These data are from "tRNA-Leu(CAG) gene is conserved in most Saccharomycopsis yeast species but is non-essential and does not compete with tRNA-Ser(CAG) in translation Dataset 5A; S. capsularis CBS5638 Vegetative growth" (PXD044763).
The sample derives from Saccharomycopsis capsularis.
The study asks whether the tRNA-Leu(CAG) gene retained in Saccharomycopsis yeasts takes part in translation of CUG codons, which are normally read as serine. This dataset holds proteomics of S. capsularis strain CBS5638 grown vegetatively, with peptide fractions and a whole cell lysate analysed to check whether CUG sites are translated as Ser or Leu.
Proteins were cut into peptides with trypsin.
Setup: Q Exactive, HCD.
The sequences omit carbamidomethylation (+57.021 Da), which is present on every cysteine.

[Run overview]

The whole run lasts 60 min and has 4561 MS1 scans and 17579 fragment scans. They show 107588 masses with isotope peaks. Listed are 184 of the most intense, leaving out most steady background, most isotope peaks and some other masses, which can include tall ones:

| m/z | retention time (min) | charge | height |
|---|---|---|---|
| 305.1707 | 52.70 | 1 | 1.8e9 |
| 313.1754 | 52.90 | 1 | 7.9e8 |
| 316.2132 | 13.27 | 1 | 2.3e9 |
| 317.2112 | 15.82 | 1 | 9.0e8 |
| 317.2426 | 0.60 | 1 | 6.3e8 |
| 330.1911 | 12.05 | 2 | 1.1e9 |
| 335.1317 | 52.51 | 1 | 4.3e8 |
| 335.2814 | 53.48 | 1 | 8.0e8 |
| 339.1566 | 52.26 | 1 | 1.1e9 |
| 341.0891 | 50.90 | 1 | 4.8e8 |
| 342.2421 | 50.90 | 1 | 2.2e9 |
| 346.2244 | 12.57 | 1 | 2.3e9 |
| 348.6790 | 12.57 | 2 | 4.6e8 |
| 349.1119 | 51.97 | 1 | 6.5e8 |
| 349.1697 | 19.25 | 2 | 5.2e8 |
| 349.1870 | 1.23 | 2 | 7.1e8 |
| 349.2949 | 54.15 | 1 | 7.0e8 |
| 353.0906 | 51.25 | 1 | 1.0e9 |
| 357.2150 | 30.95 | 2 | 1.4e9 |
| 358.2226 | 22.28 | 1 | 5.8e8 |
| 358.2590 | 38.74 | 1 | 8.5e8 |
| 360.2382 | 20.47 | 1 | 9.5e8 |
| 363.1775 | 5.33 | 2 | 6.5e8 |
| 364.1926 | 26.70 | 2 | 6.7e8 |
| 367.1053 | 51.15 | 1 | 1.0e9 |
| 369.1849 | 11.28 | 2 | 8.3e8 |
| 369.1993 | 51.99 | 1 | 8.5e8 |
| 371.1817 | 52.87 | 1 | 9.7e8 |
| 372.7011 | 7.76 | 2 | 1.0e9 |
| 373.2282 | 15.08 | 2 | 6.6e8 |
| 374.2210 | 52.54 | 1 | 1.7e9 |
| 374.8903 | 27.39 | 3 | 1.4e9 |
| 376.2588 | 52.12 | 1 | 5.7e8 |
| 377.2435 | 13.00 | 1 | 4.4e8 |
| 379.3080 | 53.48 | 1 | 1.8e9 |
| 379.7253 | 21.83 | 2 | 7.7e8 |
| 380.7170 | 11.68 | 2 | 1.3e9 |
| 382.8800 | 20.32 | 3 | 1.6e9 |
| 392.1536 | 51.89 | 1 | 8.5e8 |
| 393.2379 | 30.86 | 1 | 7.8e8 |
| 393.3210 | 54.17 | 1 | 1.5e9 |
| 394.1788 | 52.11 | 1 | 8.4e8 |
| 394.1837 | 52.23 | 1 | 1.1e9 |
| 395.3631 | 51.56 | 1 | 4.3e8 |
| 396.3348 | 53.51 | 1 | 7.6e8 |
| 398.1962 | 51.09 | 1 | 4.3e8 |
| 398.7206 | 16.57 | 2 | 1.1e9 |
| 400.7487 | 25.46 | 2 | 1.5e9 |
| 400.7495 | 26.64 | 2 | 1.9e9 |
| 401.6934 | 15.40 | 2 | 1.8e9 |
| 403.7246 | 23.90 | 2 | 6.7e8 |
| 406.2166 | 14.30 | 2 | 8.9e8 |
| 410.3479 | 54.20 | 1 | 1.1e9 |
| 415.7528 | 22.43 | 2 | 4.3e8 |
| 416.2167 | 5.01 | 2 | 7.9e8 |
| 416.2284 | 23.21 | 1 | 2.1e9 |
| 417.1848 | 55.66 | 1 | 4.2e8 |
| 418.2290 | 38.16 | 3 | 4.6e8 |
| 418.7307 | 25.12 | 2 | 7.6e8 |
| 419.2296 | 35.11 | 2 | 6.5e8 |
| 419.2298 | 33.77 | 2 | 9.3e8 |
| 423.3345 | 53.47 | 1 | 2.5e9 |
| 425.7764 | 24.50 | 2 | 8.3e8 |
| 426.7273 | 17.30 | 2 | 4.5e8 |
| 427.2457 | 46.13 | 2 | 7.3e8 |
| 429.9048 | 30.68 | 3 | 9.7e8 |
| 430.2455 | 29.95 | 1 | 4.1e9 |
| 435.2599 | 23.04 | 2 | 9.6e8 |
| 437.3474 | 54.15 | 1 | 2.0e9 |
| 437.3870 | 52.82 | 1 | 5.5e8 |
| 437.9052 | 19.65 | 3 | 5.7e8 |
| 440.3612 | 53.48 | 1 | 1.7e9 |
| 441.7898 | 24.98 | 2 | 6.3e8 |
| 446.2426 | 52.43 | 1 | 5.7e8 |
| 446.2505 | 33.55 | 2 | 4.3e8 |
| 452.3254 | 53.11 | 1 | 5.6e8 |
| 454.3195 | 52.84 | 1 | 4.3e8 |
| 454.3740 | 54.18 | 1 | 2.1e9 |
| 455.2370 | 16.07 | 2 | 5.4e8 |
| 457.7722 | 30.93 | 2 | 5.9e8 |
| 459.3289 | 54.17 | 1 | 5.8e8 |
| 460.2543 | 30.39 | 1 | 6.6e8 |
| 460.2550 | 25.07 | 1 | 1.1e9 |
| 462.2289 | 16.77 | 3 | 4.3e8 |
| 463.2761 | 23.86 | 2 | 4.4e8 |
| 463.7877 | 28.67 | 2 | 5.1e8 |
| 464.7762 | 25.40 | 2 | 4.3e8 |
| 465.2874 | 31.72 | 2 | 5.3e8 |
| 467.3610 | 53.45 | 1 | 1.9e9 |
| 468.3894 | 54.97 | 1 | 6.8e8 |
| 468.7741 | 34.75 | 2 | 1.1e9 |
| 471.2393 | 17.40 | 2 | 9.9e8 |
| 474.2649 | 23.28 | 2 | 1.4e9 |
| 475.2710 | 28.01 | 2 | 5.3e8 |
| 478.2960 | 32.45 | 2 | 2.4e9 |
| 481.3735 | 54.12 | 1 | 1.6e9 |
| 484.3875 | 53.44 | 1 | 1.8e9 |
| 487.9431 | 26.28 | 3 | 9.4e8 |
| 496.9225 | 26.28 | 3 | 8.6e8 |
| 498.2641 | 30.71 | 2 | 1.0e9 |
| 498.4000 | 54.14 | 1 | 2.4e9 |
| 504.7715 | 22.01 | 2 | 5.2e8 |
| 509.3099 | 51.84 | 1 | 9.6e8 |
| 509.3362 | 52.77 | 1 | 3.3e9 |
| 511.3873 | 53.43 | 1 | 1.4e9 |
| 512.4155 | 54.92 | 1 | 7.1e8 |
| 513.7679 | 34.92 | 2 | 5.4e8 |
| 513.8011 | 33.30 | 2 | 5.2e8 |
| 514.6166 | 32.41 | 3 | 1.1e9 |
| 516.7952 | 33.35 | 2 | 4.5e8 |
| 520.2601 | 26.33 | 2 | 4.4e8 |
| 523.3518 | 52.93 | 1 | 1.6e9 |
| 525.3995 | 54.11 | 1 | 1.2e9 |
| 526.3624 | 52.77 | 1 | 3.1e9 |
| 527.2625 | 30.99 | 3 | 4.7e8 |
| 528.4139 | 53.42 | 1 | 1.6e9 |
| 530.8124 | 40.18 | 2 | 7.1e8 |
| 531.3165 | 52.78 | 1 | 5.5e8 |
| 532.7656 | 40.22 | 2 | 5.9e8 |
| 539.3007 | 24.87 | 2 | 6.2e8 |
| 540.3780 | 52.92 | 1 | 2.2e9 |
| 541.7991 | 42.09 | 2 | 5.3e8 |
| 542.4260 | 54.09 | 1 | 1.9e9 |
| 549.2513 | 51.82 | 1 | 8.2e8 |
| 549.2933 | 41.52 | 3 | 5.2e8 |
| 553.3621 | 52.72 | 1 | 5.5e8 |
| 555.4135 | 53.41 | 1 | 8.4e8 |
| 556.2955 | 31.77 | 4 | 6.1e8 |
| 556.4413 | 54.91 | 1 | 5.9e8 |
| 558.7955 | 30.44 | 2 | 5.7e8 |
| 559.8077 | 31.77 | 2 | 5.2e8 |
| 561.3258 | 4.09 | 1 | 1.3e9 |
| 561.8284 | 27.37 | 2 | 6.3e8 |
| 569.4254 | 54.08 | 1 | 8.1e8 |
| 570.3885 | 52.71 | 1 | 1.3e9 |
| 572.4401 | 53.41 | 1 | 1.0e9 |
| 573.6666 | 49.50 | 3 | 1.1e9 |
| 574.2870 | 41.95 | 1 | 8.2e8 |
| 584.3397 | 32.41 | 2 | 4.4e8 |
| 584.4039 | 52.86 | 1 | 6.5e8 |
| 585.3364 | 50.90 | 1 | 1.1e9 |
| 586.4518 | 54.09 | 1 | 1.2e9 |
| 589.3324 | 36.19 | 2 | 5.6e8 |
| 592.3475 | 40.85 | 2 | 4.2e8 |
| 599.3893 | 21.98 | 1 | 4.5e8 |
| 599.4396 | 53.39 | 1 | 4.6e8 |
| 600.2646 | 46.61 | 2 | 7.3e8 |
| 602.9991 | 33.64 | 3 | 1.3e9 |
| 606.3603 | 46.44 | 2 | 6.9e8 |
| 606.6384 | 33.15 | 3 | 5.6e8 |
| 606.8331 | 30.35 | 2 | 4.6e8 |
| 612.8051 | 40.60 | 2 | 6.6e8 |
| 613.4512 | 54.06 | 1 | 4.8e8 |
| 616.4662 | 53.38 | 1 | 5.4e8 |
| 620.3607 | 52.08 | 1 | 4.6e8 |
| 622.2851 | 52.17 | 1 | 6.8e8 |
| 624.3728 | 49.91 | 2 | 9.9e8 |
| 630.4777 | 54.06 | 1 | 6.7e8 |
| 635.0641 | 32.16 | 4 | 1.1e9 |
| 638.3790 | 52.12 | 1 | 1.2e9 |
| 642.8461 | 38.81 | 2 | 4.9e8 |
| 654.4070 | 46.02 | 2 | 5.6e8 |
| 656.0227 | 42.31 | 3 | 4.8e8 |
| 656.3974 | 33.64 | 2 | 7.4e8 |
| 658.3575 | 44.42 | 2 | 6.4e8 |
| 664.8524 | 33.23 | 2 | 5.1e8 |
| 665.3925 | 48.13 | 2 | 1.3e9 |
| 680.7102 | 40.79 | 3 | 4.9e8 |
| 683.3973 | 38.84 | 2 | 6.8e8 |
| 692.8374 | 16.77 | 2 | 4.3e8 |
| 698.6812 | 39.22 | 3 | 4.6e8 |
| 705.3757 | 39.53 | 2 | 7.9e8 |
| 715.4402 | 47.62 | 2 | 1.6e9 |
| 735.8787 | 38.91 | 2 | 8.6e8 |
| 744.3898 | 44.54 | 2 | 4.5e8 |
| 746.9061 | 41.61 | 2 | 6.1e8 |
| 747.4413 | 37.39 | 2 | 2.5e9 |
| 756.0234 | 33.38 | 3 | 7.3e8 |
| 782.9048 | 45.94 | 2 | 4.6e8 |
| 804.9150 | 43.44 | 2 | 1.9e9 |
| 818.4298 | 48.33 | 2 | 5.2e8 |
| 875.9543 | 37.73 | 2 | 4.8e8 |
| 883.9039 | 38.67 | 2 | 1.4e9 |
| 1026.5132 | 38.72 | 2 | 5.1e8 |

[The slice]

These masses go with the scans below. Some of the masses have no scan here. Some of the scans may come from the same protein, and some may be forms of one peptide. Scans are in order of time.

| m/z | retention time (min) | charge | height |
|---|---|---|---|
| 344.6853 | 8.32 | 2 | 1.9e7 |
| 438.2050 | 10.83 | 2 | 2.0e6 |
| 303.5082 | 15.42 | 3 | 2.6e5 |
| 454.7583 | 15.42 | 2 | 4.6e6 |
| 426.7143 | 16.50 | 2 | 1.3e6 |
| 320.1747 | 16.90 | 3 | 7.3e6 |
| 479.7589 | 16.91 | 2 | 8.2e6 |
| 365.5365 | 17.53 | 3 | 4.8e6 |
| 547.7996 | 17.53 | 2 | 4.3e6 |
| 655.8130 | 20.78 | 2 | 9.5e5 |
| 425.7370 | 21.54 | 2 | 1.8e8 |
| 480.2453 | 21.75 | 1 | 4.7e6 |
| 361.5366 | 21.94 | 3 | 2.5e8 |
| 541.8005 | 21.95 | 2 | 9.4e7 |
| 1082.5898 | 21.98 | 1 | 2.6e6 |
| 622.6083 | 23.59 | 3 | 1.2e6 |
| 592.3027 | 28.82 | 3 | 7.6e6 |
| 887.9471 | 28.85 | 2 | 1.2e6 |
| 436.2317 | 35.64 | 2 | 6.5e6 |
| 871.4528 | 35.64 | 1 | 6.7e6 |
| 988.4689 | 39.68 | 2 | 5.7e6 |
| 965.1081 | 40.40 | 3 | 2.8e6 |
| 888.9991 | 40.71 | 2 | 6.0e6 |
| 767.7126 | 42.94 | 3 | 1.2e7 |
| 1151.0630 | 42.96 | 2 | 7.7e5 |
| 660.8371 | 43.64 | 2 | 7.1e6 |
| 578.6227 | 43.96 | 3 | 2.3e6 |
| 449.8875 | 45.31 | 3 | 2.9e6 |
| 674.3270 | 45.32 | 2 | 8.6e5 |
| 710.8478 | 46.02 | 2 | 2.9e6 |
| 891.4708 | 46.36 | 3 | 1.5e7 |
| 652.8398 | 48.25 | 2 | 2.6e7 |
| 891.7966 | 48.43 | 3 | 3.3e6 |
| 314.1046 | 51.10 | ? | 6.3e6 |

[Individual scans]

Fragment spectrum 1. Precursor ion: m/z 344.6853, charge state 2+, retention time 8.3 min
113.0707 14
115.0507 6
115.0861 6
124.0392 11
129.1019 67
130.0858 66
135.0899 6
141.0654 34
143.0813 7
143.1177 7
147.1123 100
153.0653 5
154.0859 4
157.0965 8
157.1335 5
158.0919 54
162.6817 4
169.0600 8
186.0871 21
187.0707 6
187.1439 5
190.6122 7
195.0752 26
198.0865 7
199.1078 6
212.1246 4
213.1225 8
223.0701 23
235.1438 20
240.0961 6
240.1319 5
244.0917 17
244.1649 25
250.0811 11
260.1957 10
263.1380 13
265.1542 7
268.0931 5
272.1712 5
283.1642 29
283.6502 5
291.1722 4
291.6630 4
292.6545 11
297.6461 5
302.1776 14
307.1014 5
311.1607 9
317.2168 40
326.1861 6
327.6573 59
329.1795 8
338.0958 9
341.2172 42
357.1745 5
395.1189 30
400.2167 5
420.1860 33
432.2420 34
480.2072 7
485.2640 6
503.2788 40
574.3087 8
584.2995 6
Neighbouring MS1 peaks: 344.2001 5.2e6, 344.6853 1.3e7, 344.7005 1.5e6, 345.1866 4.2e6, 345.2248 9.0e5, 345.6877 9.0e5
Peptide call: NAADGLK (99%)
From: Small ribosomal subunit protein eS1 (RPS1, A0AAV5QIK4, Saccharomycopsis crataegensis)
Annotation: y1+ 147.1123; y2+ 260.1957; y3+ 317.2168; y4+ 432.2420; y5+ 503.2788; y6+ 574.3087; b2+ 186.0871; y1-H2O+ 129.1019; y1-NH3+ 130.0858; y5-H2O+ 485.2640; b2-NH3+ 169.0600; b3-NH3+ 240.0961; a2+ 158.0919; internal-ADG 244.0917; internal-ADGL 357.1745

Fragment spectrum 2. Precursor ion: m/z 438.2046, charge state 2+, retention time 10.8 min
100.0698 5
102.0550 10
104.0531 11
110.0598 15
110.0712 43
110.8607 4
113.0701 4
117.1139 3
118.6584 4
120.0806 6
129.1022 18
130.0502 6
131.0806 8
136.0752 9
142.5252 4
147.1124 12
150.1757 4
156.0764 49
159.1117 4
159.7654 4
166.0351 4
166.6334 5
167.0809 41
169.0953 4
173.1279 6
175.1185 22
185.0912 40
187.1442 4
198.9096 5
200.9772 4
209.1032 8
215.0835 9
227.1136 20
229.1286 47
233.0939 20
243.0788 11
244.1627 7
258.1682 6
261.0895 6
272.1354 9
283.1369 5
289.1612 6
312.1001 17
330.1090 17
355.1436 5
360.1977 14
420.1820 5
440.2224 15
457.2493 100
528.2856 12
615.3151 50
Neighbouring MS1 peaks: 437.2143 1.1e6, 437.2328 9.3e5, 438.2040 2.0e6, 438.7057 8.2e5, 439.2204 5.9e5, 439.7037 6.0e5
Peptide call: EMSAPANR (99%)
From: E2 ubiquitin-conjugating protein (DASC09_006730, A0AAV5QET9, Saccharomycopsis crataegensis)
Annotation: y1+ 175.1185; y2+ 289.1612; y3+ 360.1977; y4+ 457.2493; y4++ 229.1286; y5+ 528.2856; y6+ 615.3151; b2+ 261.0895; y2-NH3+ 272.1354; y4-NH3+ 440.2224; b2-H2O+ 243.0788; b3-H2O+ 330.1090; a1+ 102.0550; a2+ 233.0939; internal-AP 169.0953; internal-PAN 283.1369; immonium M 104.0531

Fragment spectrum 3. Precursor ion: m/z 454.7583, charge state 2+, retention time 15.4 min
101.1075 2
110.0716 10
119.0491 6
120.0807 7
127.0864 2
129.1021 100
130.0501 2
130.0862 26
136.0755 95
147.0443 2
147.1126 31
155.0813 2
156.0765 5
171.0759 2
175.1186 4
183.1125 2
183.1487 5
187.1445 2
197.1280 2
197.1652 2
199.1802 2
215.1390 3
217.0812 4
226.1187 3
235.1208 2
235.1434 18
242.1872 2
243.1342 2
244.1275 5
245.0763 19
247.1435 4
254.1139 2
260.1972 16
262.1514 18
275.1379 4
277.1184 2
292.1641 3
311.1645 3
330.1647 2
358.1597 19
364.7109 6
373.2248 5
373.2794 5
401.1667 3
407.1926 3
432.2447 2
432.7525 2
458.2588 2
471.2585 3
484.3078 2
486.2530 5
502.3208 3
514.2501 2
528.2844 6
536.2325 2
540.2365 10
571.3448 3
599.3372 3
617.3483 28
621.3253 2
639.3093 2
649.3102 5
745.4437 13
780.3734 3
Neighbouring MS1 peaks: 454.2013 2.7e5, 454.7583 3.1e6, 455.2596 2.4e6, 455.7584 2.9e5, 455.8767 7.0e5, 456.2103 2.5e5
Peptide call: YKDEIIK (99%)
From: dihydrolipoyllysine-residue succinyltransferase (DASC09_058470, A0AAV5QUA5, Saccharomycopsis crataegensis)
Annotation: y1+ 147.1126; y2+ 260.1972; y3+ 373.2794; y4+ 502.3208; y5+ 617.3483; y6+ 745.4437; y6++ 373.2248; b2+ 292.1641; b3+ 407.1926; b4+ 536.2325; b5+ 649.3102; y1-H2O+ 129.1021; y1-NH3+ 130.0862; y2-H2O+ 242.1872; y4-H2O+ 484.3078; y5-H2O+ 599.3372; y6-NH3++ 364.7109; b2-NH3+ 275.1379; a5+ 621.3253; internal-EI-CO 215.1390; internal-DE-CO 217.0812; internal-EI 243.1342; internal-KD 244.1275; internal-DE 245.0763; internal-DEI 358.1597; internal-KDEI 486.2530; immonium K 101.1075; immonium Y 136.0755

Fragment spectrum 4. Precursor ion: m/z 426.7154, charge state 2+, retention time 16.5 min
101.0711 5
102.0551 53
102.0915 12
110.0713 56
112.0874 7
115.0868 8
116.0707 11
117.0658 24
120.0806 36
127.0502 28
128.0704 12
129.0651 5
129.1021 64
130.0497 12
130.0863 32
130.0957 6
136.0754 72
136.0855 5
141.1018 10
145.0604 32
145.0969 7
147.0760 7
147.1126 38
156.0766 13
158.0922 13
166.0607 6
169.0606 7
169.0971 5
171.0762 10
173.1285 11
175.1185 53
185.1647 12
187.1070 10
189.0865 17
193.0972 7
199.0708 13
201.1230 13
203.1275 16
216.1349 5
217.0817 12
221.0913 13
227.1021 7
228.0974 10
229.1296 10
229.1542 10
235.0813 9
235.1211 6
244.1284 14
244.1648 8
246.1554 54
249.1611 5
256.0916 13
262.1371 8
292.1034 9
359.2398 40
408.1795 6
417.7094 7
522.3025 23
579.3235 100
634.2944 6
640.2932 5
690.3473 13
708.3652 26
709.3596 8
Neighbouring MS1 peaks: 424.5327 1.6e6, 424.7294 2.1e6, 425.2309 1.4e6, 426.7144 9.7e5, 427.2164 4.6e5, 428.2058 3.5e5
Peptide call: GSEGYLAR (99%)
From: Septin (DASC09_021700, A0AAV5QK21, Saccharomycopsis crataegensis)
Annotation: y1+ 175.1185; y2+ 246.1554; y3+ 359.2398; y4+ 522.3025; y5+ 579.3235; y6+ 708.3652; b2+ 145.0604; y1-NH3+ 158.0922; y2-NH3+ 229.1296; b2-H2O+ 127.0502; b3-H2O+ 256.0916; a2+ 117.0658; parent-H2O++ 417.7094; internal-SE-CO 189.0865; internal-GY-CO 193.0972; internal-SE-H2O 199.0708; internal-SE 217.0817; internal-GY 221.0913; immonium E 102.0551; immonium R-NH3 112.0874; immonium Y 136.0754

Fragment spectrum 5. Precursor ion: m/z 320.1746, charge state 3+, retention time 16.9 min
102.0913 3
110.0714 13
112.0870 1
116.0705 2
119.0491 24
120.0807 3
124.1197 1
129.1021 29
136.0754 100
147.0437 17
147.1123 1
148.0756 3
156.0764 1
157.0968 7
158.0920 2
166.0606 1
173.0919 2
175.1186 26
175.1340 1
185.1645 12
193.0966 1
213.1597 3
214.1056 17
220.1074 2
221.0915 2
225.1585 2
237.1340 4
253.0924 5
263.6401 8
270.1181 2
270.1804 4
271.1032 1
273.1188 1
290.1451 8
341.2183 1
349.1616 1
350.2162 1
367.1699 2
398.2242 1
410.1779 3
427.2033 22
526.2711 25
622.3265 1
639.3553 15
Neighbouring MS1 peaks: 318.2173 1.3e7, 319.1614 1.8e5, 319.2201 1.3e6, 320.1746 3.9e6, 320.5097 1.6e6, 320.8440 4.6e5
Peptide call: YGVIVHDR (99%)
From: Mannose-1-phosphate guanyltransferase (DASC09_063360, A0AAV5QVR3, Saccharomycopsis crataegensis)
Annotation: y1+ 175.1186; y2+ 290.1451; y3+ 427.2033; y3++ 214.1056; y4+ 526.2711; y4++ 263.6401; y5+ 639.3553; y7++ 398.2242; b2+ 221.0915; y1-NH3+ 158.0920; y2-NH3+ 273.1188; y3-NH3+ 410.1779; y5-NH3+ 622.3265; a2+ 193.0966; internal-GV-CO 129.1021; internal-GV 157.0968; internal-VI-CO 185.1645; internal-VI 213.1597; internal-VH 237.1340; internal-HD 253.0924; internal-GVI 270.1804; internal-IVH 350.2162; immonium H 110.0714; immonium R-NH3 112.0870; immonium Y 136.0754

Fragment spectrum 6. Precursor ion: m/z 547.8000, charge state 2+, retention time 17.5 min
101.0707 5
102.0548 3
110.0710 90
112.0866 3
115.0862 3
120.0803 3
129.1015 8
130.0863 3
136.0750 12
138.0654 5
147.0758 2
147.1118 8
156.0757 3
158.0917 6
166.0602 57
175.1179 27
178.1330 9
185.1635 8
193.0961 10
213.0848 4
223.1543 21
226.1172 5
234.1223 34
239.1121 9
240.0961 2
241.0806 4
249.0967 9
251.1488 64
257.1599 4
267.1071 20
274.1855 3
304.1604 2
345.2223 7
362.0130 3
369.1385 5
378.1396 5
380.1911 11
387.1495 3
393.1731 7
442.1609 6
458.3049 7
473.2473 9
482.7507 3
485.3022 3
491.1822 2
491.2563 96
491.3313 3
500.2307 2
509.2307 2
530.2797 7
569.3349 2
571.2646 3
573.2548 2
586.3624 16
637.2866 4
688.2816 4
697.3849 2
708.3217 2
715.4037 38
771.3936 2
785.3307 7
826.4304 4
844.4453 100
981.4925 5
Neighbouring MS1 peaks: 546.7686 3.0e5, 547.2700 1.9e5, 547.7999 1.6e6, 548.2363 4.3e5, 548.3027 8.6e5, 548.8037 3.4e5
Peptide call: IHEEQLAVR (99%)
From: C-22 sterol desaturase ERG5 (DASC09_054930, A0AAV5QTV5, Saccharomycopsis crataegensis)
Annotation: y1+ 175.1179; y2+ 274.1855; y3+ 345.2223; y4+ 458.3049; y5+ 586.3624; y6+ 715.4037; y7+ 844.4453; y8+ 981.4925; y8++ 491.2563; b2+ 251.1488; b3+ 380.1911; b4+ 509.2307; b5+ 637.2866; y1-NH3+ 158.0917; y2-NH3+ 257.1599; y5-NH3+ 569.3349; y7-H2O+ 826.4304; a2+ 223.1543; internal-HE-CO 239.1121; internal-HE-H2O 249.0967; internal-HE 267.1071; internal-EEQ-H2O 369.1385; internal-EEQ 387.1495; internal-EEQL 500.2307; immonium Q 101.0707; immonium E 102.0548; immonium H 110.0710; immonium R-NH3 112.0866

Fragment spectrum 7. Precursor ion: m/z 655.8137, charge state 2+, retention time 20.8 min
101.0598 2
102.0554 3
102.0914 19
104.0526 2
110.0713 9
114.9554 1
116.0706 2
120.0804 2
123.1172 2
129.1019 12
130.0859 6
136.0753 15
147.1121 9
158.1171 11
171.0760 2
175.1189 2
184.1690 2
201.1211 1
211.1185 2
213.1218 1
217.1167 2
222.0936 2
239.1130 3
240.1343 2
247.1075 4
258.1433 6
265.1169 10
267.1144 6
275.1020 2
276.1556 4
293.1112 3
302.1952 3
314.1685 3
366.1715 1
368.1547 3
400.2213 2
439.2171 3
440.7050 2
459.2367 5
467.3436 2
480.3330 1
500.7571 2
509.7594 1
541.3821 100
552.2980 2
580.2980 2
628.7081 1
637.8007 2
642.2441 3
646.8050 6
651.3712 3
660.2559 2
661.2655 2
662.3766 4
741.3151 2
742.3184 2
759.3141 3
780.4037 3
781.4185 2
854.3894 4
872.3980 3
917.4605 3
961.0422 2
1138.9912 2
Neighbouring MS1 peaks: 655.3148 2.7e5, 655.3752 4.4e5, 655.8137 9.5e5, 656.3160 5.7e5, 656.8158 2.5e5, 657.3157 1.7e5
Peptide call: EYTHEVLYEK (99%)
From: Septin (DASC09_021700, A0AAV5QK21, Saccharomycopsis crataegensis)
Annotation: y1+ 147.1121; y2+ 276.1556; y3+ 439.2171; y4+ 552.2980; y5+ 651.3712; y6+ 780.4037; y7+ 917.4605; y7++ 459.2367; y8++ 509.7594; b2+ 293.1112; b5+ 660.2559; b6+ 759.3141; b7+ 872.3980; y1-H2O+ 129.1019; y1-NH3+ 130.0859; y2-H2O+ 258.1433; y8-H2O++ 500.7571; b2-H2O+ 275.1020; b5-H2O+ 642.2441; b6-H2O+ 741.3151; b7-H2O+ 854.3894; a1+ 102.0554; a2+ 265.1169; a3+ 366.1715; parent-H2O++ 646.8050; internal-THE 368.1547; immonium H 110.0713; immonium Y 136.0753

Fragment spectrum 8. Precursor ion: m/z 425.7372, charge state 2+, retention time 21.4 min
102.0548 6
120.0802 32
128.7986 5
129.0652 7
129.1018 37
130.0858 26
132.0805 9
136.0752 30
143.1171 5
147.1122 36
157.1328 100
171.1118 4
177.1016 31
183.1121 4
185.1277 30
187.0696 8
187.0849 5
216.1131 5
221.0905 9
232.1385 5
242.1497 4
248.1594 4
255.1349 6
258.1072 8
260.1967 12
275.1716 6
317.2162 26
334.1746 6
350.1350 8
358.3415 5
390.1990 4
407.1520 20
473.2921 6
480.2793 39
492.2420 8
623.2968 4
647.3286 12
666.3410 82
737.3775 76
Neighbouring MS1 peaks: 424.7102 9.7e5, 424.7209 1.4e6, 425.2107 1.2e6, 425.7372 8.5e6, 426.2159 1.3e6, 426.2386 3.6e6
Peptide call: LAGEYGLK (99%)
From: RP21 (DASC09_045360, A0AAV5QR40, Saccharomycopsis crataegensis)
Annotation: y1+ 147.1122; y2+ 260.1967; y3+ 317.2162; y4+ 480.2793; y6+ 666.3410; y7+ 737.3775; b2+ 185.1277; b3+ 242.1497; y1-H2O+ 129.1018; y1-NH3+ 130.0858; a2+ 157.1328; internal-AG 129.0652; internal-GL-CO 143.1171; internal-GL 171.1118; internal-GE 187.0696; internal-YG 221.0905; internal-AGE 258.1072; internal-YGL 334.1746; internal-GEY 350.1350; internal-GEYG 407.1520; immonium E 102.0548; immonium Y 136.0752

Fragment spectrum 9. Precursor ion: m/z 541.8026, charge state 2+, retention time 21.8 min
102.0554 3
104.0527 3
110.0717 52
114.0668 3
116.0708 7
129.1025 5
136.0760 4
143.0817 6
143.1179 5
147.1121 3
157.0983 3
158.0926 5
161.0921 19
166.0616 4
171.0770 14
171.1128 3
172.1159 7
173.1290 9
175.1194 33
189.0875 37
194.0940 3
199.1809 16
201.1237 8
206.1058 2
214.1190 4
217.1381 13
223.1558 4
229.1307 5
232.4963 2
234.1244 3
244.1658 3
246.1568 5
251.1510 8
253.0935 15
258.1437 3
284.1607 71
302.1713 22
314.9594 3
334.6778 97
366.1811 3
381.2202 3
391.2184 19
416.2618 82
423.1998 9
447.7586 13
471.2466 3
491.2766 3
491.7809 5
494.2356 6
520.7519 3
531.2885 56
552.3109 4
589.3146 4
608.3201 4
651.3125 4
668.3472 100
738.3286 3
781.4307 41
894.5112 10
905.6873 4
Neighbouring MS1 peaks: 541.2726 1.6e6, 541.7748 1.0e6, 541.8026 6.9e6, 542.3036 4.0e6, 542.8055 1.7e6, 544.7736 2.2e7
Peptide call: TSLIHDGLAR (99%)
From: 40S ribosomal protein S12 (DASC09_016530, A0AAV5QHS4, Saccharomycopsis crataegensis)
Annotation: y1+ 175.1194; y2+ 246.1568; y4+ 416.2618; y5+ 531.2885; y6+ 668.3472; y6++ 334.6778; y7+ 781.4307; y7++ 391.2184; y8+ 894.5112; y8++ 447.7586; y9++ 491.2766; b2+ 189.0875; b3+ 302.1713; b5+ 552.3109; y1-NH3+ 158.0926; y2-NH3+ 229.1307; y6-NH3+ 651.3125; b2-H2O+ 171.0770; b3-H2O+ 284.1607; a2+ 161.0921; internal-GL-CO 143.1179; internal-GL 171.1128; internal-SL-CO 173.1290; internal-SL 201.1237; internal-IH-CO 223.1558; internal-IH 251.1510; internal-HD 253.0935; internal-IHDG 423.1998; immonium H 110.0717

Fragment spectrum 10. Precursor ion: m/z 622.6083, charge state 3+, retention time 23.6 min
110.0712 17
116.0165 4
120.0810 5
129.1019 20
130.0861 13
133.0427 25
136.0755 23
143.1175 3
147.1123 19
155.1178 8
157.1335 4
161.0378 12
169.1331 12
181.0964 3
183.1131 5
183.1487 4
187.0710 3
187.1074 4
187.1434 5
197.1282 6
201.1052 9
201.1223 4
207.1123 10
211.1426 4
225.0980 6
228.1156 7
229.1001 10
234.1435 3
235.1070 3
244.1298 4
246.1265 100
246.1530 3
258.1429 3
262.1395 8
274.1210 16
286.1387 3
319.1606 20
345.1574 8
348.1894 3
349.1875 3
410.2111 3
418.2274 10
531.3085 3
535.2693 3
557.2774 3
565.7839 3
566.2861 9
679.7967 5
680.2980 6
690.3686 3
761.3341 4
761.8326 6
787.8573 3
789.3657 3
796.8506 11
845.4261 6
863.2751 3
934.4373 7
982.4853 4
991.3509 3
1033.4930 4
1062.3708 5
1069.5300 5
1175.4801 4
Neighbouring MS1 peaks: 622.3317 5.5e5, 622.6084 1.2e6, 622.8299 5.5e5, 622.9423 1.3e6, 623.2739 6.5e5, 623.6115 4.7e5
Peptide call: CIAYCESHDQALVGDK (99%)
From: 1,4-alpha-glucan-branching enzyme (DASC09_010600, A0AAV5QH05, Saccharomycopsis crataegensis)
Annotation: y1+ 147.1123; y2+ 262.1395; y3+ 319.1606; y4+ 418.2274; y5+ 531.3085; y8+ 845.4261; y9+ 982.4853; y10+ 1069.5300; y10++ 535.2693; y12++ 679.7967; y13++ 761.3341; y14++ 796.8506; b2+ 274.1210; b3+ 345.1574; y1-H2O+ 129.1019; y1-NH3+ 130.0861; y2-H2O+ 244.1298; y4-NH3++ 201.1052; y14-H2O++ 787.8573; a1+ 133.0427; a2+ 246.1265; internal-AY-CO 207.1123; internal-SH 225.0980; internal-AY 235.1070; internal-IAY 348.1894; immonium H 110.0712; immonium Y 136.0755; y12++ M+1 680.2980; y13++ M+1 761.8326

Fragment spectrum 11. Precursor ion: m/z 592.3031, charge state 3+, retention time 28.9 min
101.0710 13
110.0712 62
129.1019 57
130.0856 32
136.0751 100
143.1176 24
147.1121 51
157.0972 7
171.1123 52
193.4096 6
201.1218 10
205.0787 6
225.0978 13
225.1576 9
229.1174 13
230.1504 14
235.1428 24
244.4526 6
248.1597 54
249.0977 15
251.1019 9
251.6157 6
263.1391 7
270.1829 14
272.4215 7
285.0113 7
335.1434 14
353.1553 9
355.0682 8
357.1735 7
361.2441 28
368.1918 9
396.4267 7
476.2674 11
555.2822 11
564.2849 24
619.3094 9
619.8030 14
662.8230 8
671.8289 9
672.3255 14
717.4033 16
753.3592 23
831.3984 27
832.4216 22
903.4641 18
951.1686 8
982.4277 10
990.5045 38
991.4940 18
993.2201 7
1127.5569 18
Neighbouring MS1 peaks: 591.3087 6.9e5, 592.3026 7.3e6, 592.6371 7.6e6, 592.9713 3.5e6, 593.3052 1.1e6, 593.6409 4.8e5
Peptide call: LGVYSQHSADQLDLTK (99%)
From: ATP-binding cassette family ATPase (DASC09_045850, A0AAV5QRS6, Saccharomycopsis crataegensis)
Annotation: y1+ 147.1121; y2+ 248.1597; y3+ 361.2441; y4+ 476.2674; y6+ 717.4033; y7+ 832.4216; y8+ 903.4641; y9+ 990.5045; y10+ 1127.5569; y10++ 564.2849; y12++ 671.8289; y13++ 753.3592; y15++ 831.3984; b2+ 171.1123; b3+ 270.1829; y1-H2O+ 129.1019; y1-NH3+ 130.0856; y2-H2O+ 230.1504; y10-H2O++ 555.2822; y11-H2O++ 619.3094; y11-NH3++ 619.8030; y12-H2O++ 662.8230; a2+ 143.1176; internal-GV 157.0972; internal-LD-CO 201.1218; internal-HS 225.0978; internal-LD 229.1174; internal-VY-CO 235.1428; internal-YS 251.1019; internal-VY 263.1391; internal-SQH-H2O 335.1434; internal-SQH 353.1553; internal-DQL 357.1735; immonium Q 101.0710; immonium H 110.0712; immonium Y 136.0751; y12++ M+1 672.3255

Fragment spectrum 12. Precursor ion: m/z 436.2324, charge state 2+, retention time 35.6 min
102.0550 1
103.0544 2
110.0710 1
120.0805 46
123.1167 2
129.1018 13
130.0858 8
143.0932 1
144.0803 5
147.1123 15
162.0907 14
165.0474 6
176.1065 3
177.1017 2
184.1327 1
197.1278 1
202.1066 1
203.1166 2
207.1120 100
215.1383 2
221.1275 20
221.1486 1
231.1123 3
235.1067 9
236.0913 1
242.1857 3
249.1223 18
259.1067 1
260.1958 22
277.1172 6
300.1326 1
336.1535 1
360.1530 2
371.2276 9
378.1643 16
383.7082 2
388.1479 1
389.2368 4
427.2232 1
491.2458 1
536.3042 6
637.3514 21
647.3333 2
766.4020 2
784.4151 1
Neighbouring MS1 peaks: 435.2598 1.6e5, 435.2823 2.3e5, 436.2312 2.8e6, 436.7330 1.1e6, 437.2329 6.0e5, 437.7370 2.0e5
Peptide call: SFTFELK (99%)
From: Large ribosomal subunit protein uL11m (DASC09_006430, A0AAV5QEQ4, Saccharomycopsis crataegensis)
Annotation: y1+ 147.1123; y2+ 260.1958; y3+ 389.2368; y4+ 536.3042; y5+ 637.3514; y6+ 784.4151; b2+ 235.1067; b3+ 336.1535; y1-H2O+ 129.1018; y1-NH3+ 130.0858; y2-H2O+ 242.1857; y3-H2O+ 371.2276; y6-H2O+ 766.4020; y6-H2O++ 383.7082; a2+ 207.1120; parent-H2O++ 427.2232; internal-FT-CO 221.1275; internal-FT-H2O 231.1123; internal-FT 249.1223; internal-FE-H2O 259.1067; internal-FE 277.1172; internal-TFE-H2O 360.1530; internal-TFE 378.1643; internal-TFEL 491.2458; immonium E 102.0550; immonium F 120.0805

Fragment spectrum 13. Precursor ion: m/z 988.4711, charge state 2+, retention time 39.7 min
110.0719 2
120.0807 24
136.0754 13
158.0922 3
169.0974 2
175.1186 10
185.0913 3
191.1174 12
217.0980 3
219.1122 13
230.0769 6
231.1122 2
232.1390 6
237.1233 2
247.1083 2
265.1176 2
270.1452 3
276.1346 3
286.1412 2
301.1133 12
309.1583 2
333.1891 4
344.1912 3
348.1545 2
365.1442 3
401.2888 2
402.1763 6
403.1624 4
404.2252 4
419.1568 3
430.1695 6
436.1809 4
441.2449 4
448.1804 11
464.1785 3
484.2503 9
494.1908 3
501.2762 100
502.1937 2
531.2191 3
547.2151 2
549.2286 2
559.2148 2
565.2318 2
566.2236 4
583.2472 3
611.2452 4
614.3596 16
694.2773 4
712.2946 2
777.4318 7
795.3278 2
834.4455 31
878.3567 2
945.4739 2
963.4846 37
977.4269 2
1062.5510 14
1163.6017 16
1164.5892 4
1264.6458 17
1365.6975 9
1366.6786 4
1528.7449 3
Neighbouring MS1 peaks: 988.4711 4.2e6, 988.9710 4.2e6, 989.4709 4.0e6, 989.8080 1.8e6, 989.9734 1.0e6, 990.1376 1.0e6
Peptide call: FAGGDYTTTVEGYIPATGR (99%)
From: proline--tRNA ligase (DASC09_036560, A0AAV5QP41, Saccharomycopsis crataegensis)
Annotation: y1+ 175.1186; y2+ 232.1390; y3+ 333.1891; y4+ 404.2252; y5+ 501.2762; y6+ 614.3596; y7+ 777.4318; y8+ 834.4455; y9+ 963.4846; y10+ 1062.5510; y11+ 1163.6017; y12+ 1264.6458; y13+ 1365.6975; y14+ 1528.7449; b2+ 219.1122; b3+ 276.1346; b5+ 448.1804; b6+ 611.2452; b7+ 712.2946; y1-NH3+ 158.0922; y5-NH3+ 484.2503; y9-H2O+ 945.4739; b5-H2O+ 430.1695; b7-H2O+ 694.2773; b8-H2O+ 795.3278; a2+ 191.1174; a6+ 583.2472; internal-PA 169.0974; internal-GGD 230.0769; internal-YT-CO 237.1233; internal-YT-H2O 247.1083; internal-YT 265.1176; internal-PAT 270.1452; internal-VEG 286.1412; internal-AGGD 301.1133; immonium F 120.0807; immonium Y 136.0754

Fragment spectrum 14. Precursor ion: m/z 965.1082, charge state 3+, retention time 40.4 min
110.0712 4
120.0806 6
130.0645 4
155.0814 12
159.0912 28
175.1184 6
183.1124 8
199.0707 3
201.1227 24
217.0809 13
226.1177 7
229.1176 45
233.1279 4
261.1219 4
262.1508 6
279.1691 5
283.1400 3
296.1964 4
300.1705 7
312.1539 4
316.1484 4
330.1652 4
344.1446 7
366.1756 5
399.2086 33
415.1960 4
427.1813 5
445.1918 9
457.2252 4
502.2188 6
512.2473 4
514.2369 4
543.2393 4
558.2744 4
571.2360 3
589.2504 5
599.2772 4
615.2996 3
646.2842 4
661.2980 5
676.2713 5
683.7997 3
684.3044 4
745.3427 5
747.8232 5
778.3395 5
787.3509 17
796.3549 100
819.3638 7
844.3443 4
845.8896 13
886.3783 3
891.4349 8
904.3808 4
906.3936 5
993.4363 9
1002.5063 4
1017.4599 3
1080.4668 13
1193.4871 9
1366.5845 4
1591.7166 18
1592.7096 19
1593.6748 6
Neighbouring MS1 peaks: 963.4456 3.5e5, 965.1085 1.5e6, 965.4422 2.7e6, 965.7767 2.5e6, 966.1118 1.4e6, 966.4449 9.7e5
Peptide call: none found

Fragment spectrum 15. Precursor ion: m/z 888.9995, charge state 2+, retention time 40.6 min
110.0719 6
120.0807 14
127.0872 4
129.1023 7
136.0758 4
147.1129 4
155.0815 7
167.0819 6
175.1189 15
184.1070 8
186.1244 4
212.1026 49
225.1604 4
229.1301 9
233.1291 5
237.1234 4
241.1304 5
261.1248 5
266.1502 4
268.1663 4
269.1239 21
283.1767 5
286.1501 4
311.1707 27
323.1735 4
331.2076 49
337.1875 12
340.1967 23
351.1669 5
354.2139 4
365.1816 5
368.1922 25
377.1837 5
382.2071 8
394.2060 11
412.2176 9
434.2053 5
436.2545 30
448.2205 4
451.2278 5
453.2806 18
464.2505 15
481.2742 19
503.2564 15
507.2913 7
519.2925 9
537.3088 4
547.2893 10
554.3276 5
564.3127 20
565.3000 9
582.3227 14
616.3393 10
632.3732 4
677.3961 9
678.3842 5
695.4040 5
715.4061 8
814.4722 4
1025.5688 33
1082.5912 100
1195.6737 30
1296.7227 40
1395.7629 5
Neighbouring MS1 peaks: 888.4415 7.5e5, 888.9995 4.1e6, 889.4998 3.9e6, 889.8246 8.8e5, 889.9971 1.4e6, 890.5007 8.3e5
Peptide call: not identified

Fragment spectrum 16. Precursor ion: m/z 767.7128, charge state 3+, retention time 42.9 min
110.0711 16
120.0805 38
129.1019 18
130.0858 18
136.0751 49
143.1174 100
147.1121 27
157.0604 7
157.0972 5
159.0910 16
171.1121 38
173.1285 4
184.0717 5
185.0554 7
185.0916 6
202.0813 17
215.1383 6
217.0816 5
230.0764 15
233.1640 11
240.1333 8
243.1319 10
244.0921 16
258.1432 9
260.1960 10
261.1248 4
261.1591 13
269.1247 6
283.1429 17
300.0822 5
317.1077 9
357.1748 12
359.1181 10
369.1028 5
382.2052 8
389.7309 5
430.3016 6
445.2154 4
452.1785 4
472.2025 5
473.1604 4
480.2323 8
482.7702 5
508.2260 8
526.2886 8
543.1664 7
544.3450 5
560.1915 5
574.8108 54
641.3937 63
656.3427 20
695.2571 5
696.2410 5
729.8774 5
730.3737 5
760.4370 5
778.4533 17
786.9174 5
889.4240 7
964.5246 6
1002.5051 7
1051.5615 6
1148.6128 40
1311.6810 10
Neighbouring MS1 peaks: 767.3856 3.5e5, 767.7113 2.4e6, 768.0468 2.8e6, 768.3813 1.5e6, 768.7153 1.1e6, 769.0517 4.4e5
Peptide call: GLSNDNELFYPSWHPNGLIK (99%)
From: Uricase (DASC09_028280, A0AAV5QMX0, Saccharomycopsis crataegensis)
Annotation: y1+ 147.1121; y2+ 260.1960; y4+ 430.3016; y5+ 544.3450; y6+ 641.3937; y7+ 778.4533; y7++ 389.7309; y8+ 964.5246; y8++ 482.7702; y9+ 1051.5615; y9++ 526.2886; y10+ 1148.6128; y10++ 574.8108; y11+ 1311.6810; y11++ 656.3427; y12++ 729.8774; b2+ 171.1121; b3+ 258.1432; y1-H2O+ 129.1019; y1-NH3+ 130.0858; b3-H2O+ 240.1333; a2+ 143.1174; internal-PS-CO 157.0972; internal-SN-H2O 184.0717; internal-PS 185.0916; internal-SN 202.0813; internal-EL-CO 215.1383; internal-ND 230.0764; internal-LF-CO 233.1640; internal-EL 243.1319; internal-NE 244.0921; internal-YP 261.1248; internal-LF 261.1591; internal-PNG 269.1247; internal-SND 317.1077; internal-NEL 357.1748; internal-DNE 359.1181; internal-PNGL 382.2052; internal-DNEL 472.2025; internal-NDNE 473.1604; internal-PSWH 508.2260; immonium H 110.0711; immonium F 120.0805; immonium Y 136.0751; immonium W 159.0910; y12++ M+1 730.3737

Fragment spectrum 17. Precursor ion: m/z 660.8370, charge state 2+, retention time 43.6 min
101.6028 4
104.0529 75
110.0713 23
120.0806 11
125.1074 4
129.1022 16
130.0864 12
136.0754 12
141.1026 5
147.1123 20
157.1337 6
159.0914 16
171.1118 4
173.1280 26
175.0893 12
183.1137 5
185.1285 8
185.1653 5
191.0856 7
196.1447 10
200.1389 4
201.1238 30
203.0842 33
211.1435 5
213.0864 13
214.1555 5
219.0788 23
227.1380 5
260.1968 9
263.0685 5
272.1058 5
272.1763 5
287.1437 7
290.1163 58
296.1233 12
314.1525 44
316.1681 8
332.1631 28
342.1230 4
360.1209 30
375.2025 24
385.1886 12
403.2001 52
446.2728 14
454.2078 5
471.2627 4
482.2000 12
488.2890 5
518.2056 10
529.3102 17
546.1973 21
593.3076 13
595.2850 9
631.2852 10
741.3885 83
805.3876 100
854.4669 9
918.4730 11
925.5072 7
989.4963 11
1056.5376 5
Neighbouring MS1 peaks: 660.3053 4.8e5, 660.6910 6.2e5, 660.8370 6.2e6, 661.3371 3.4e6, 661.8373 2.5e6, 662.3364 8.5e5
Peptide call: LSMAIPDM(ox)WIK (99%)
From: 1,4-alpha-glucan-branching enzyme (DASC09_010600, A0AAV5QH05, Saccharomycopsis crataegensis)
Annotation: y1+ 147.1123; y2+ 260.1968; y3+ 446.2728; y4+ 593.3076; y6+ 805.3876; y7+ 918.4730; y8+ 989.4963; b2+ 201.1238; b3+ 332.1631; b4+ 403.2001; y1-H2O+ 129.1022; y1-NH3+ 130.0864; y4-CH4SO+ 529.3102; y6-CH4SO+ 741.3885; y8-CH4SO+ 925.5072; y10-H2O++ 595.2850; b2-H2O+ 183.1137; b3-H2O+ 314.1525; b4-H2O+ 385.1886; a2+ 173.1280; a4+ 375.2025; internal-AI-CO 157.1337; internal-MA-CO 175.0893; internal-AI 185.1285; internal-SM-CO 191.0856; internal-MA 203.0842; internal-IP 211.1435; internal-PD 213.0864; internal-SM 219.0788; internal-DM(ox) 263.0685; internal-SMA-H2O 272.1058; internal-SMA 290.1163; internal-MAI 316.1681; internal-PDM(ox) 360.1209; internal-PDM(ox)W 546.1973; immonium M 104.0529; immonium W 159.0914

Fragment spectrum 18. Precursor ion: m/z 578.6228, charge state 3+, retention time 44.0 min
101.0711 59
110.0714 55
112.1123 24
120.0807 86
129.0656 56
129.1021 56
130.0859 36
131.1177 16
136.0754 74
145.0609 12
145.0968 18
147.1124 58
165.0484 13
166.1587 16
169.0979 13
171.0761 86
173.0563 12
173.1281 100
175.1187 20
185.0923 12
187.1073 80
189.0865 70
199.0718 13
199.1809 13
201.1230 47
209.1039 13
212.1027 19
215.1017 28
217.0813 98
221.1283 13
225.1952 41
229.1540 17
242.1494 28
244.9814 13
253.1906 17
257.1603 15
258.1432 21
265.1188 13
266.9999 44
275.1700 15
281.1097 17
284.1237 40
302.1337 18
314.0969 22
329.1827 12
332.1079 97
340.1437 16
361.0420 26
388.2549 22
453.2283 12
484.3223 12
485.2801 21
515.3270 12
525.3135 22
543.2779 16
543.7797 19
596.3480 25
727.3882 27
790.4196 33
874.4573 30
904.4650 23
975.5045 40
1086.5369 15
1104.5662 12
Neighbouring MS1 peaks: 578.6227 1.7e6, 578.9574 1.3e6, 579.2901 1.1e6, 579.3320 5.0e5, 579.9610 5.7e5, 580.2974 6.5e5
Peptide call: TDDVSLQTFMAHLQK (99%)
From: Protein transport protein SEC23 (DASC09_014200, A0AAV5QHX8, Saccharomycopsis crataegensis)
Annotation: y1+ 147.1124; y2+ 275.1700; y3+ 388.2549; y4+ 525.3135; y5+ 596.3480; y6+ 727.3882; y7+ 874.4573; y8+ 975.5045; b2+ 217.0813; b3+ 332.1079; y1-H2O+ 129.1021; y1-NH3+ 130.0859; y2-H2O+ 257.1603; y2-NH3+ 258.1432; y9-NH3+ 1086.5369; y9-H2O++ 543.2779; b2-H2O+ 199.0718; b3-H2O+ 314.0969; a2+ 189.0865; internal-DVS-H2O 284.1237; internal-DVS 302.1337; internal-SLQ 329.1827; internal-MAH 340.1437; internal-MAHL 453.2283; immonium Q 101.0711; immonium H 110.0714; immonium F 120.0807; y9-H2O++ M+1 543.7797

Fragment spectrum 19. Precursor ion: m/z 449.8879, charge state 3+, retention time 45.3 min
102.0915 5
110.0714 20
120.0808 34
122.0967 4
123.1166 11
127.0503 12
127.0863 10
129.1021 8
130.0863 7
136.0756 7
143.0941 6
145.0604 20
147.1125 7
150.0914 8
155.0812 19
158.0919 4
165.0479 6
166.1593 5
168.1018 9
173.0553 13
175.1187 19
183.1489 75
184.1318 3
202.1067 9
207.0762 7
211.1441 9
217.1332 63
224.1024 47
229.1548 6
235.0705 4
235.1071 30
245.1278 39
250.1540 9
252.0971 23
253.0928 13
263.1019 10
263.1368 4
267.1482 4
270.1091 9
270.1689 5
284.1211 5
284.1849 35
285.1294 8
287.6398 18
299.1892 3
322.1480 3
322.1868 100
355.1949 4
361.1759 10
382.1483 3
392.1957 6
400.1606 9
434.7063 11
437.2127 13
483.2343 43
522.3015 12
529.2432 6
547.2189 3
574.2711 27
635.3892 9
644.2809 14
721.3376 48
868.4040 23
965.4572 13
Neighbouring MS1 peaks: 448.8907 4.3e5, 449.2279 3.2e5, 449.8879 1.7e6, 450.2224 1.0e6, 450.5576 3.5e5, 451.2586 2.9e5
Peptide call: DGPIPFFHDFR (99%)
From: C-22 sterol desaturase ERG5 (DASC09_054930, A0AAV5QTV5, Saccharomycopsis crataegensis)
Annotation: y1+ 175.1187; y2+ 322.1868; y3+ 437.2127; y4+ 574.2711; y4++ 287.6398; y5+ 721.3376; y5++ 361.1759; y6+ 868.4040; y6++ 434.7063; y7+ 965.4572; y7++ 483.2343; b2+ 173.0553; b3+ 270.1091; y1-NH3+ 158.0919; b3-H2O+ 252.0971; a2+ 145.0604; internal-GP-CO 127.0863; internal-GP 155.0812; internal-PI-CO 183.1489; internal-PI 211.1441; internal-PF-CO 217.1332; internal-DF-CO 235.1071; internal-PF 245.1278; internal-HD 253.0928; internal-DF 263.1019; internal-PFF 392.1957; internal-FHD 400.1606; internal-PFFHD 644.2809; immonium H 110.0714; immonium F 120.0808

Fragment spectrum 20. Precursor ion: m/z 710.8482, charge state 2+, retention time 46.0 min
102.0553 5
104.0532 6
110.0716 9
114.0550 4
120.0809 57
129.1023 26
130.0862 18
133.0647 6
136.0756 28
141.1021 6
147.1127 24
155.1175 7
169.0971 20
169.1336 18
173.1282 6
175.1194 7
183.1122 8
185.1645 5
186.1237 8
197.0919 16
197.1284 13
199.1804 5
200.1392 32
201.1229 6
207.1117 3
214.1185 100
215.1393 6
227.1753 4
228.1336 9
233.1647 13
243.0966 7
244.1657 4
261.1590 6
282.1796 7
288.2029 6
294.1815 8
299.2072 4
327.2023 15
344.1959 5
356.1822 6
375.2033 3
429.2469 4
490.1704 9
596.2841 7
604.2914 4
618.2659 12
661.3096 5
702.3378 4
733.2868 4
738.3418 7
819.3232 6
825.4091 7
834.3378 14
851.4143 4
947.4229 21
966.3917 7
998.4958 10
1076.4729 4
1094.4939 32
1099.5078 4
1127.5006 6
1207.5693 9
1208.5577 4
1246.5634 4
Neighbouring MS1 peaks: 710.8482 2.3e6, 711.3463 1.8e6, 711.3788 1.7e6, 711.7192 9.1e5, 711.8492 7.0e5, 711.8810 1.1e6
Peptide call: VNIFLTDMGNFK with a sodium ion in place of a proton (+21.982 Da); the site is not settled (90%)
From: Isoleucine biosynthesis protein (DASC09_056470, A0AAV5QW21, Saccharomycopsis crataegensis)
Annotation: y1+ 147.1127; y2+ 294.1815; y5+ 596.2841; y6+ 733.2868; y7+ 834.3378; y8+ 947.4229; y9+ 1094.4939; y10+ 1207.5693; y10++ 604.2914; y11++ 661.3096; b2+ 214.1185; b3+ 327.2023; b7+ 825.4091; b10+ 1127.5006; y1-H2O+ 129.1023; y1-NH3+ 130.0862; y9-H2O+ 1076.4729; b2-NH3+ 197.0919; a2+ 186.1237; a3+ 299.2072; parent-NH3++ 702.3378; internal-LT-H2O 197.1284; internal-NI-CO 200.1392; internal-LT 215.1393; internal-NI 228.1336; internal-IF-CO 233.1647; internal-IF 261.1590; internal-NIF 375.2033; immonium M 104.0532; immonium F 120.0809

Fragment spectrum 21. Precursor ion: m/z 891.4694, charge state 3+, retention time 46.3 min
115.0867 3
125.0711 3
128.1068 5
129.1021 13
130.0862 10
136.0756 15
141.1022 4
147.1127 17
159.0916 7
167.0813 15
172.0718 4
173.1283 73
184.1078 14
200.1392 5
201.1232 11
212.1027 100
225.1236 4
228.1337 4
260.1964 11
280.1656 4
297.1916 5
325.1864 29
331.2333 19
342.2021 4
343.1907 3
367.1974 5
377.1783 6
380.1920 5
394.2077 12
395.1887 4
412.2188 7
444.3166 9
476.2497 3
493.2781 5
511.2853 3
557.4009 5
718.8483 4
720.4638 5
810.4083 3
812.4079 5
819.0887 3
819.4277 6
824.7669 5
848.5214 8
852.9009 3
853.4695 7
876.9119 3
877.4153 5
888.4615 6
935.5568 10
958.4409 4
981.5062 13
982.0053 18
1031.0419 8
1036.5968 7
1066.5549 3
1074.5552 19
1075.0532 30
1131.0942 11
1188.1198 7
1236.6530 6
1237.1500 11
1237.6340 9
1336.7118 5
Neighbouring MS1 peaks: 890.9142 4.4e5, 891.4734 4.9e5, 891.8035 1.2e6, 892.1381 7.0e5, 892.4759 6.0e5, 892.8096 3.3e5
Peptide call: SIPNLSVWRPADGNETSAAYLVALK (98%)
From: Transketolase (DASC09_018820, A0AAV5QIC9, Saccharomycopsis crataegensis)
Annotation: y1+ 147.1127; y2+ 260.1964; y3+ 331.2333; y8+ 848.5214; y9+ 935.5568; y10+ 1036.5968; y16++ 810.4083; y17++ 888.4615; y18++ 981.5062; y19++ 1031.0419; y20++ 1074.5552; y21++ 1131.0942; y22++ 1188.1198; y23++ 1236.6530; y23+++ 824.7669; b2+ 201.1232; b4+ 412.2188; b12+ 1336.7118; y1-H2O+ 129.1021; y1-NH3+ 130.0862; b3-H2O+ 280.1656; b4-H2O+ 394.2077; b4-NH3+ 395.1887; a2+ 173.1283; internal-GN 172.0718; internal-PN-CO 184.1078; internal-NL-CO 200.1392; internal-PN 212.1027; internal-NL 228.1337; internal-IPN 325.1864; internal-PNLSV 511.2853; immonium Y 136.0756; immonium W 159.0916; y18++ M+1 982.0053; y20++ M+1 1075.0532; y23++ M+1 1237.1500

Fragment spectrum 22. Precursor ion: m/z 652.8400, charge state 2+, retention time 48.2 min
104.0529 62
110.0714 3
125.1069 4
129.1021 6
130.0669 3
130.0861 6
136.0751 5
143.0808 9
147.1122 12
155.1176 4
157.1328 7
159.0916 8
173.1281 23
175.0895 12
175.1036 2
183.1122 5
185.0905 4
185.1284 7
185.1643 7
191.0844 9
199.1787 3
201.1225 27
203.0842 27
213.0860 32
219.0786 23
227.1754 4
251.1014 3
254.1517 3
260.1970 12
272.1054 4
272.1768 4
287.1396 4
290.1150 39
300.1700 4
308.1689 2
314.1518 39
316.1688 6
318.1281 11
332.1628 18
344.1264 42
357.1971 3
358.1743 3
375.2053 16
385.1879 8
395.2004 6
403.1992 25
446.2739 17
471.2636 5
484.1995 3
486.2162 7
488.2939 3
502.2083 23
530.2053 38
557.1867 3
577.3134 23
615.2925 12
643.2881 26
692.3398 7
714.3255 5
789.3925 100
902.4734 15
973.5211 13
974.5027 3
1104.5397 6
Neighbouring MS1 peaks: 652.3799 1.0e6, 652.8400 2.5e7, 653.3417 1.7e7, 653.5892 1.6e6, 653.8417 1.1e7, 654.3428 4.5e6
Relative to scan 17, this peptide measures about 15.99 Da lighter. Shared peaks include scan 17's b2+, b3+, b4+, y1+, y2+ and y3+. Shifted by that mass: scan 17's y4+ to 577.3134, y6+ to 789.3925, y7+ to 902.4734, y8+ to 973.5211.
Peptide call: LSMAIPDMWIK (99%)
From: 1,4-alpha-glucan-branching enzyme (DASC09_010600, A0AAV5QH05, Saccharomycopsis crataegensis)
Annotation: y1+ 147.1122; y2+ 260.1970; y3+ 446.2739; y4+ 577.3134; y5+ 692.3398; y6+ 789.3925; y6++ 395.2004; y7+ 902.4734; y8+ 973.5211; b2+ 201.1225; b3+ 332.1628; b4+ 403.1992; y1-H2O+ 129.1021; y1-NH3+ 130.0861; b2-H2O+ 183.1122; b3-H2O+ 314.1518; b4-H2O+ 385.1879; a2+ 173.1281; a4+ 375.2053; internal-AI-CO 157.1328; internal-MA-CO 175.0895; internal-PD-CO 185.0905; internal-AI 185.1284; internal-SM-CO 191.0844; internal-MA 203.0842; internal-PD 213.0860; internal-SM 219.0786; internal-SMA-H2O 272.1054; internal-WI-CO 272.1768; internal-SMA 290.1150; internal-WI 300.1700; internal-MAI 316.1688; internal-MW 318.1281; internal-PDM 344.1264; internal-PDMW 530.2053; internal-PDMWI 643.2881; immonium M 104.0529; immonium W 159.0916

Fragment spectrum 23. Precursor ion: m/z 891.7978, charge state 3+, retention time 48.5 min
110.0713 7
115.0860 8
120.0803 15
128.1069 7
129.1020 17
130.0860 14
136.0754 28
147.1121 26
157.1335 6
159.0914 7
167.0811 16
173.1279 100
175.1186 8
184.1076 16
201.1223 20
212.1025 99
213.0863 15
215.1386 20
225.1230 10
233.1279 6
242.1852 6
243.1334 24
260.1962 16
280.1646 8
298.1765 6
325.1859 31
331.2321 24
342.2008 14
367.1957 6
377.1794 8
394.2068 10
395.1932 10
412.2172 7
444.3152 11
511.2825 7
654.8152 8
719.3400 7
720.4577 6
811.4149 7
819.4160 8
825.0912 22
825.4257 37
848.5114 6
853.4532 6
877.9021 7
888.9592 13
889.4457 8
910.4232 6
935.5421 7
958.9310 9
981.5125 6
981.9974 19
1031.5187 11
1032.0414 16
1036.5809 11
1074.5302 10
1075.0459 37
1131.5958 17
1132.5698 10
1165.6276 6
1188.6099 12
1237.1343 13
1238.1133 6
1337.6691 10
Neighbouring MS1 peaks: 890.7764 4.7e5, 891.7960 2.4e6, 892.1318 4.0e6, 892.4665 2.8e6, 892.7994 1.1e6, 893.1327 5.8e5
Against scan 21, the neutral mass is about 0.99 Da heavier. Shared peaks include scan 21's b2+, b4+, y1+, y2+, y3+, y8+ and y9+. Moved by the same mass, divided by the ion's charge: that scan's y17++ to 888.9592, y18++ to 981.9974, y19++ to 1031.5187, y20++ to 1075.0459, y21++ to 1131.5958.
Peptide call: SIPNLSVWRPADGN(deam)ETSAAYLVALK (85%)
From: Transketolase (DASC09_018820, A0AAV5QIC9, Saccharomycopsis crataegensis)
Annotation: y1+ 147.1121; y2+ 260.1962; y3+ 331.2321; y8+ 848.5114; y9+ 935.5421; y11+ 1165.6276; y13+ 1337.6691; y17++ 888.9592; y18++ 981.9974; y19++ 1031.5187; y20++ 1075.0459; y21++ 1131.5958; y22++ 1188.6099; y23++ 1237.1343; y23+++ 825.0912; b2+ 201.1223; b3+ 298.1765; b4+ 412.2172; y1-H2O+ 129.1020; y1-NH3+ 130.0860; y2-H2O+ 242.1852; b3-H2O+ 280.1646; b4-H2O+ 394.2068; b4-NH3+ 395.1932; a2+ 173.1279; internal-PN-CO 184.1076; internal-PN 212.1025; internal-IPN 325.1859; internal-PNLSV 511.2825; immonium Y 136.0754; immonium W 159.0914; y23+++ M+1 825.4257

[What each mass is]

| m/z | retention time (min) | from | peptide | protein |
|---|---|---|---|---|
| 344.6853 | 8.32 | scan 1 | NAADGLK | RPS1 |
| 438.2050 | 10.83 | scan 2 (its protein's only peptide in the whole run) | EMSAPANR | E2 ubiquitin-conjugating protein (A0AAV5QET9) (rests on one peptide) |
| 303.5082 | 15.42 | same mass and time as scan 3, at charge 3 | YKDEIIK | dihydrolipoyllysine-residue succinyltransferase (A0AAV5QUA5) |
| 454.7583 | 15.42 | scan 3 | YKDEIIK | dihydrolipoyllysine-residue succinyltransferase (A0AAV5QUA5) |
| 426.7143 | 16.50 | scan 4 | GSEGYLAR | Septin (A0AAV5QK21) |
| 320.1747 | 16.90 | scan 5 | YGVIVHDR | Mannose-1-phosphate guanyltransferase (A0AAV5QVR3) |
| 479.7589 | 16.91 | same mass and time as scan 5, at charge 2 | YGVIVHDR | Mannose-1-phosphate guanyltransferase (A0AAV5QVR3) |
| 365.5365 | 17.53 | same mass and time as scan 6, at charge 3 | IHEEQLAVR | C-22 sterol desaturase ERG5 (A0AAV5QTV5) |
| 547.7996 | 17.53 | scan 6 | IHEEQLAVR | C-22 sterol desaturase ERG5 (A0AAV5QTV5) |
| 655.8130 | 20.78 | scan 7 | EYTHEVLYEK | Septin (A0AAV5QK21) |
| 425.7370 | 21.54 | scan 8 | LAGEYGLK | RP21 (A0AAV5QR40) |
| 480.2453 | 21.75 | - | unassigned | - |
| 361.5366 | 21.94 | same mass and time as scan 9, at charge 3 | TSLIHDGLAR | 40S ribosomal protein S12 (A0AAV5QHS4) |
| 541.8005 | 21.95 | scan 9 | TSLIHDGLAR | 40S ribosomal protein S12 (A0AAV5QHS4) |
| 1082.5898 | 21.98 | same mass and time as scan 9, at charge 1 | TSLIHDGLAR | 40S ribosomal protein S12 (A0AAV5QHS4) |
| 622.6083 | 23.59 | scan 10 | CIAYCESHDQALVGDK | 1,4-alpha-glucan-branching enzyme (A0AAV5QH05) |
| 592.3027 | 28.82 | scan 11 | LGVYSQHSADQLDLTK | ATP-binding cassette family ATPase (A0AAV5QRS6) |
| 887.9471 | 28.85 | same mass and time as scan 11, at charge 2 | LGVYSQHSADQLDLTK | ATP-binding cassette family ATPase (A0AAV5QRS6) |
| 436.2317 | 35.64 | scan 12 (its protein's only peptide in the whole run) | SFTFELK | Large ribosomal subunit protein uL11m (A0AAV5QEQ4) (rests on one peptide) |
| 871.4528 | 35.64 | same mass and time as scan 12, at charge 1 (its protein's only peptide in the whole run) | SFTFELK | Large ribosomal subunit protein uL11m (A0AAV5QEQ4) (rests on one peptide) |
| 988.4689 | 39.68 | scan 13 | FAGGDYTTTVEGYIPATGR | proline--tRNA ligase (A0AAV5QP41) |
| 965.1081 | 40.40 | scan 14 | unassigned | - |
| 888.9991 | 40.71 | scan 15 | unassigned | - |
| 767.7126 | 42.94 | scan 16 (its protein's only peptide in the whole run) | GLSNDNELFYPSWHPNGLIK | Uricase (A0AAV5QMX0) (rests on one peptide) |
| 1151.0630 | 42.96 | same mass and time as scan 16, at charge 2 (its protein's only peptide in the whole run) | GLSNDNELFYPSWHPNGLIK | Uricase (A0AAV5QMX0) (rests on one peptide) |
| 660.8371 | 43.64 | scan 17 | LSMAIPDM(ox)WIK | 1,4-alpha-glucan-branching enzyme (A0AAV5QH05) |
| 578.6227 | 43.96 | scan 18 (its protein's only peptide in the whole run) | TDDVSLQTFMAHLQK | Protein transport protein SEC23 (A0AAV5QHX8) (rests on one peptide) |
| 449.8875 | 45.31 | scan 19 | DGPIPFFHDFR | C-22 sterol desaturase ERG5 (A0AAV5QTV5) |
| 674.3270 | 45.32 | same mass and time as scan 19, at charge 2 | DGPIPFFHDFR | C-22 sterol desaturase ERG5 (A0AAV5QTV5) |
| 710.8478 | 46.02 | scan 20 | VNIFLTDMGNFK with a sodium ion in place of a proton (+21.982 Da) (unlocalised) | Isoleucine biosynthesis protein (A0AAV5QW21) |
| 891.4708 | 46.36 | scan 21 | SIPNLSVWRPADGNETSAAYLVALK | Transketolase (A0AAV5QIC9) |
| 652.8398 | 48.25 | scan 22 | LSMAIPDMWIK | 1,4-alpha-glucan-branching enzyme (A0AAV5QH05) |
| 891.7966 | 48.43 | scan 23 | SIPNLSVWRPADGN(deam)ETSAAYLVALK | Transketolase (A0AAV5QIC9) |
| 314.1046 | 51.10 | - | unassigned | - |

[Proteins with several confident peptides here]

- Scans 4 and 7: 2 peptides of Septin (DASC09_021700, A0AAV5QK21, Saccharomycopsis crataegensis). These scans cover residues 279-288 and 328-335 of its 396 residues.
- Scans 6 and 19: 2 peptides of C-22 sterol desaturase ERG5 (DASC09_054930, A0AAV5QTV5, Saccharomycopsis crataegensis). These scans cover residues 185-195 and 347-355 of its 526 residues.
- Scans 10, 17 and 22: 2 peptides of 1,4-alpha-glucan-branching enzyme (DASC09_010600, A0AAV5QH05, Saccharomycopsis crataegensis). These scans cover residues 434-444 and 472-487 of its 705 residues.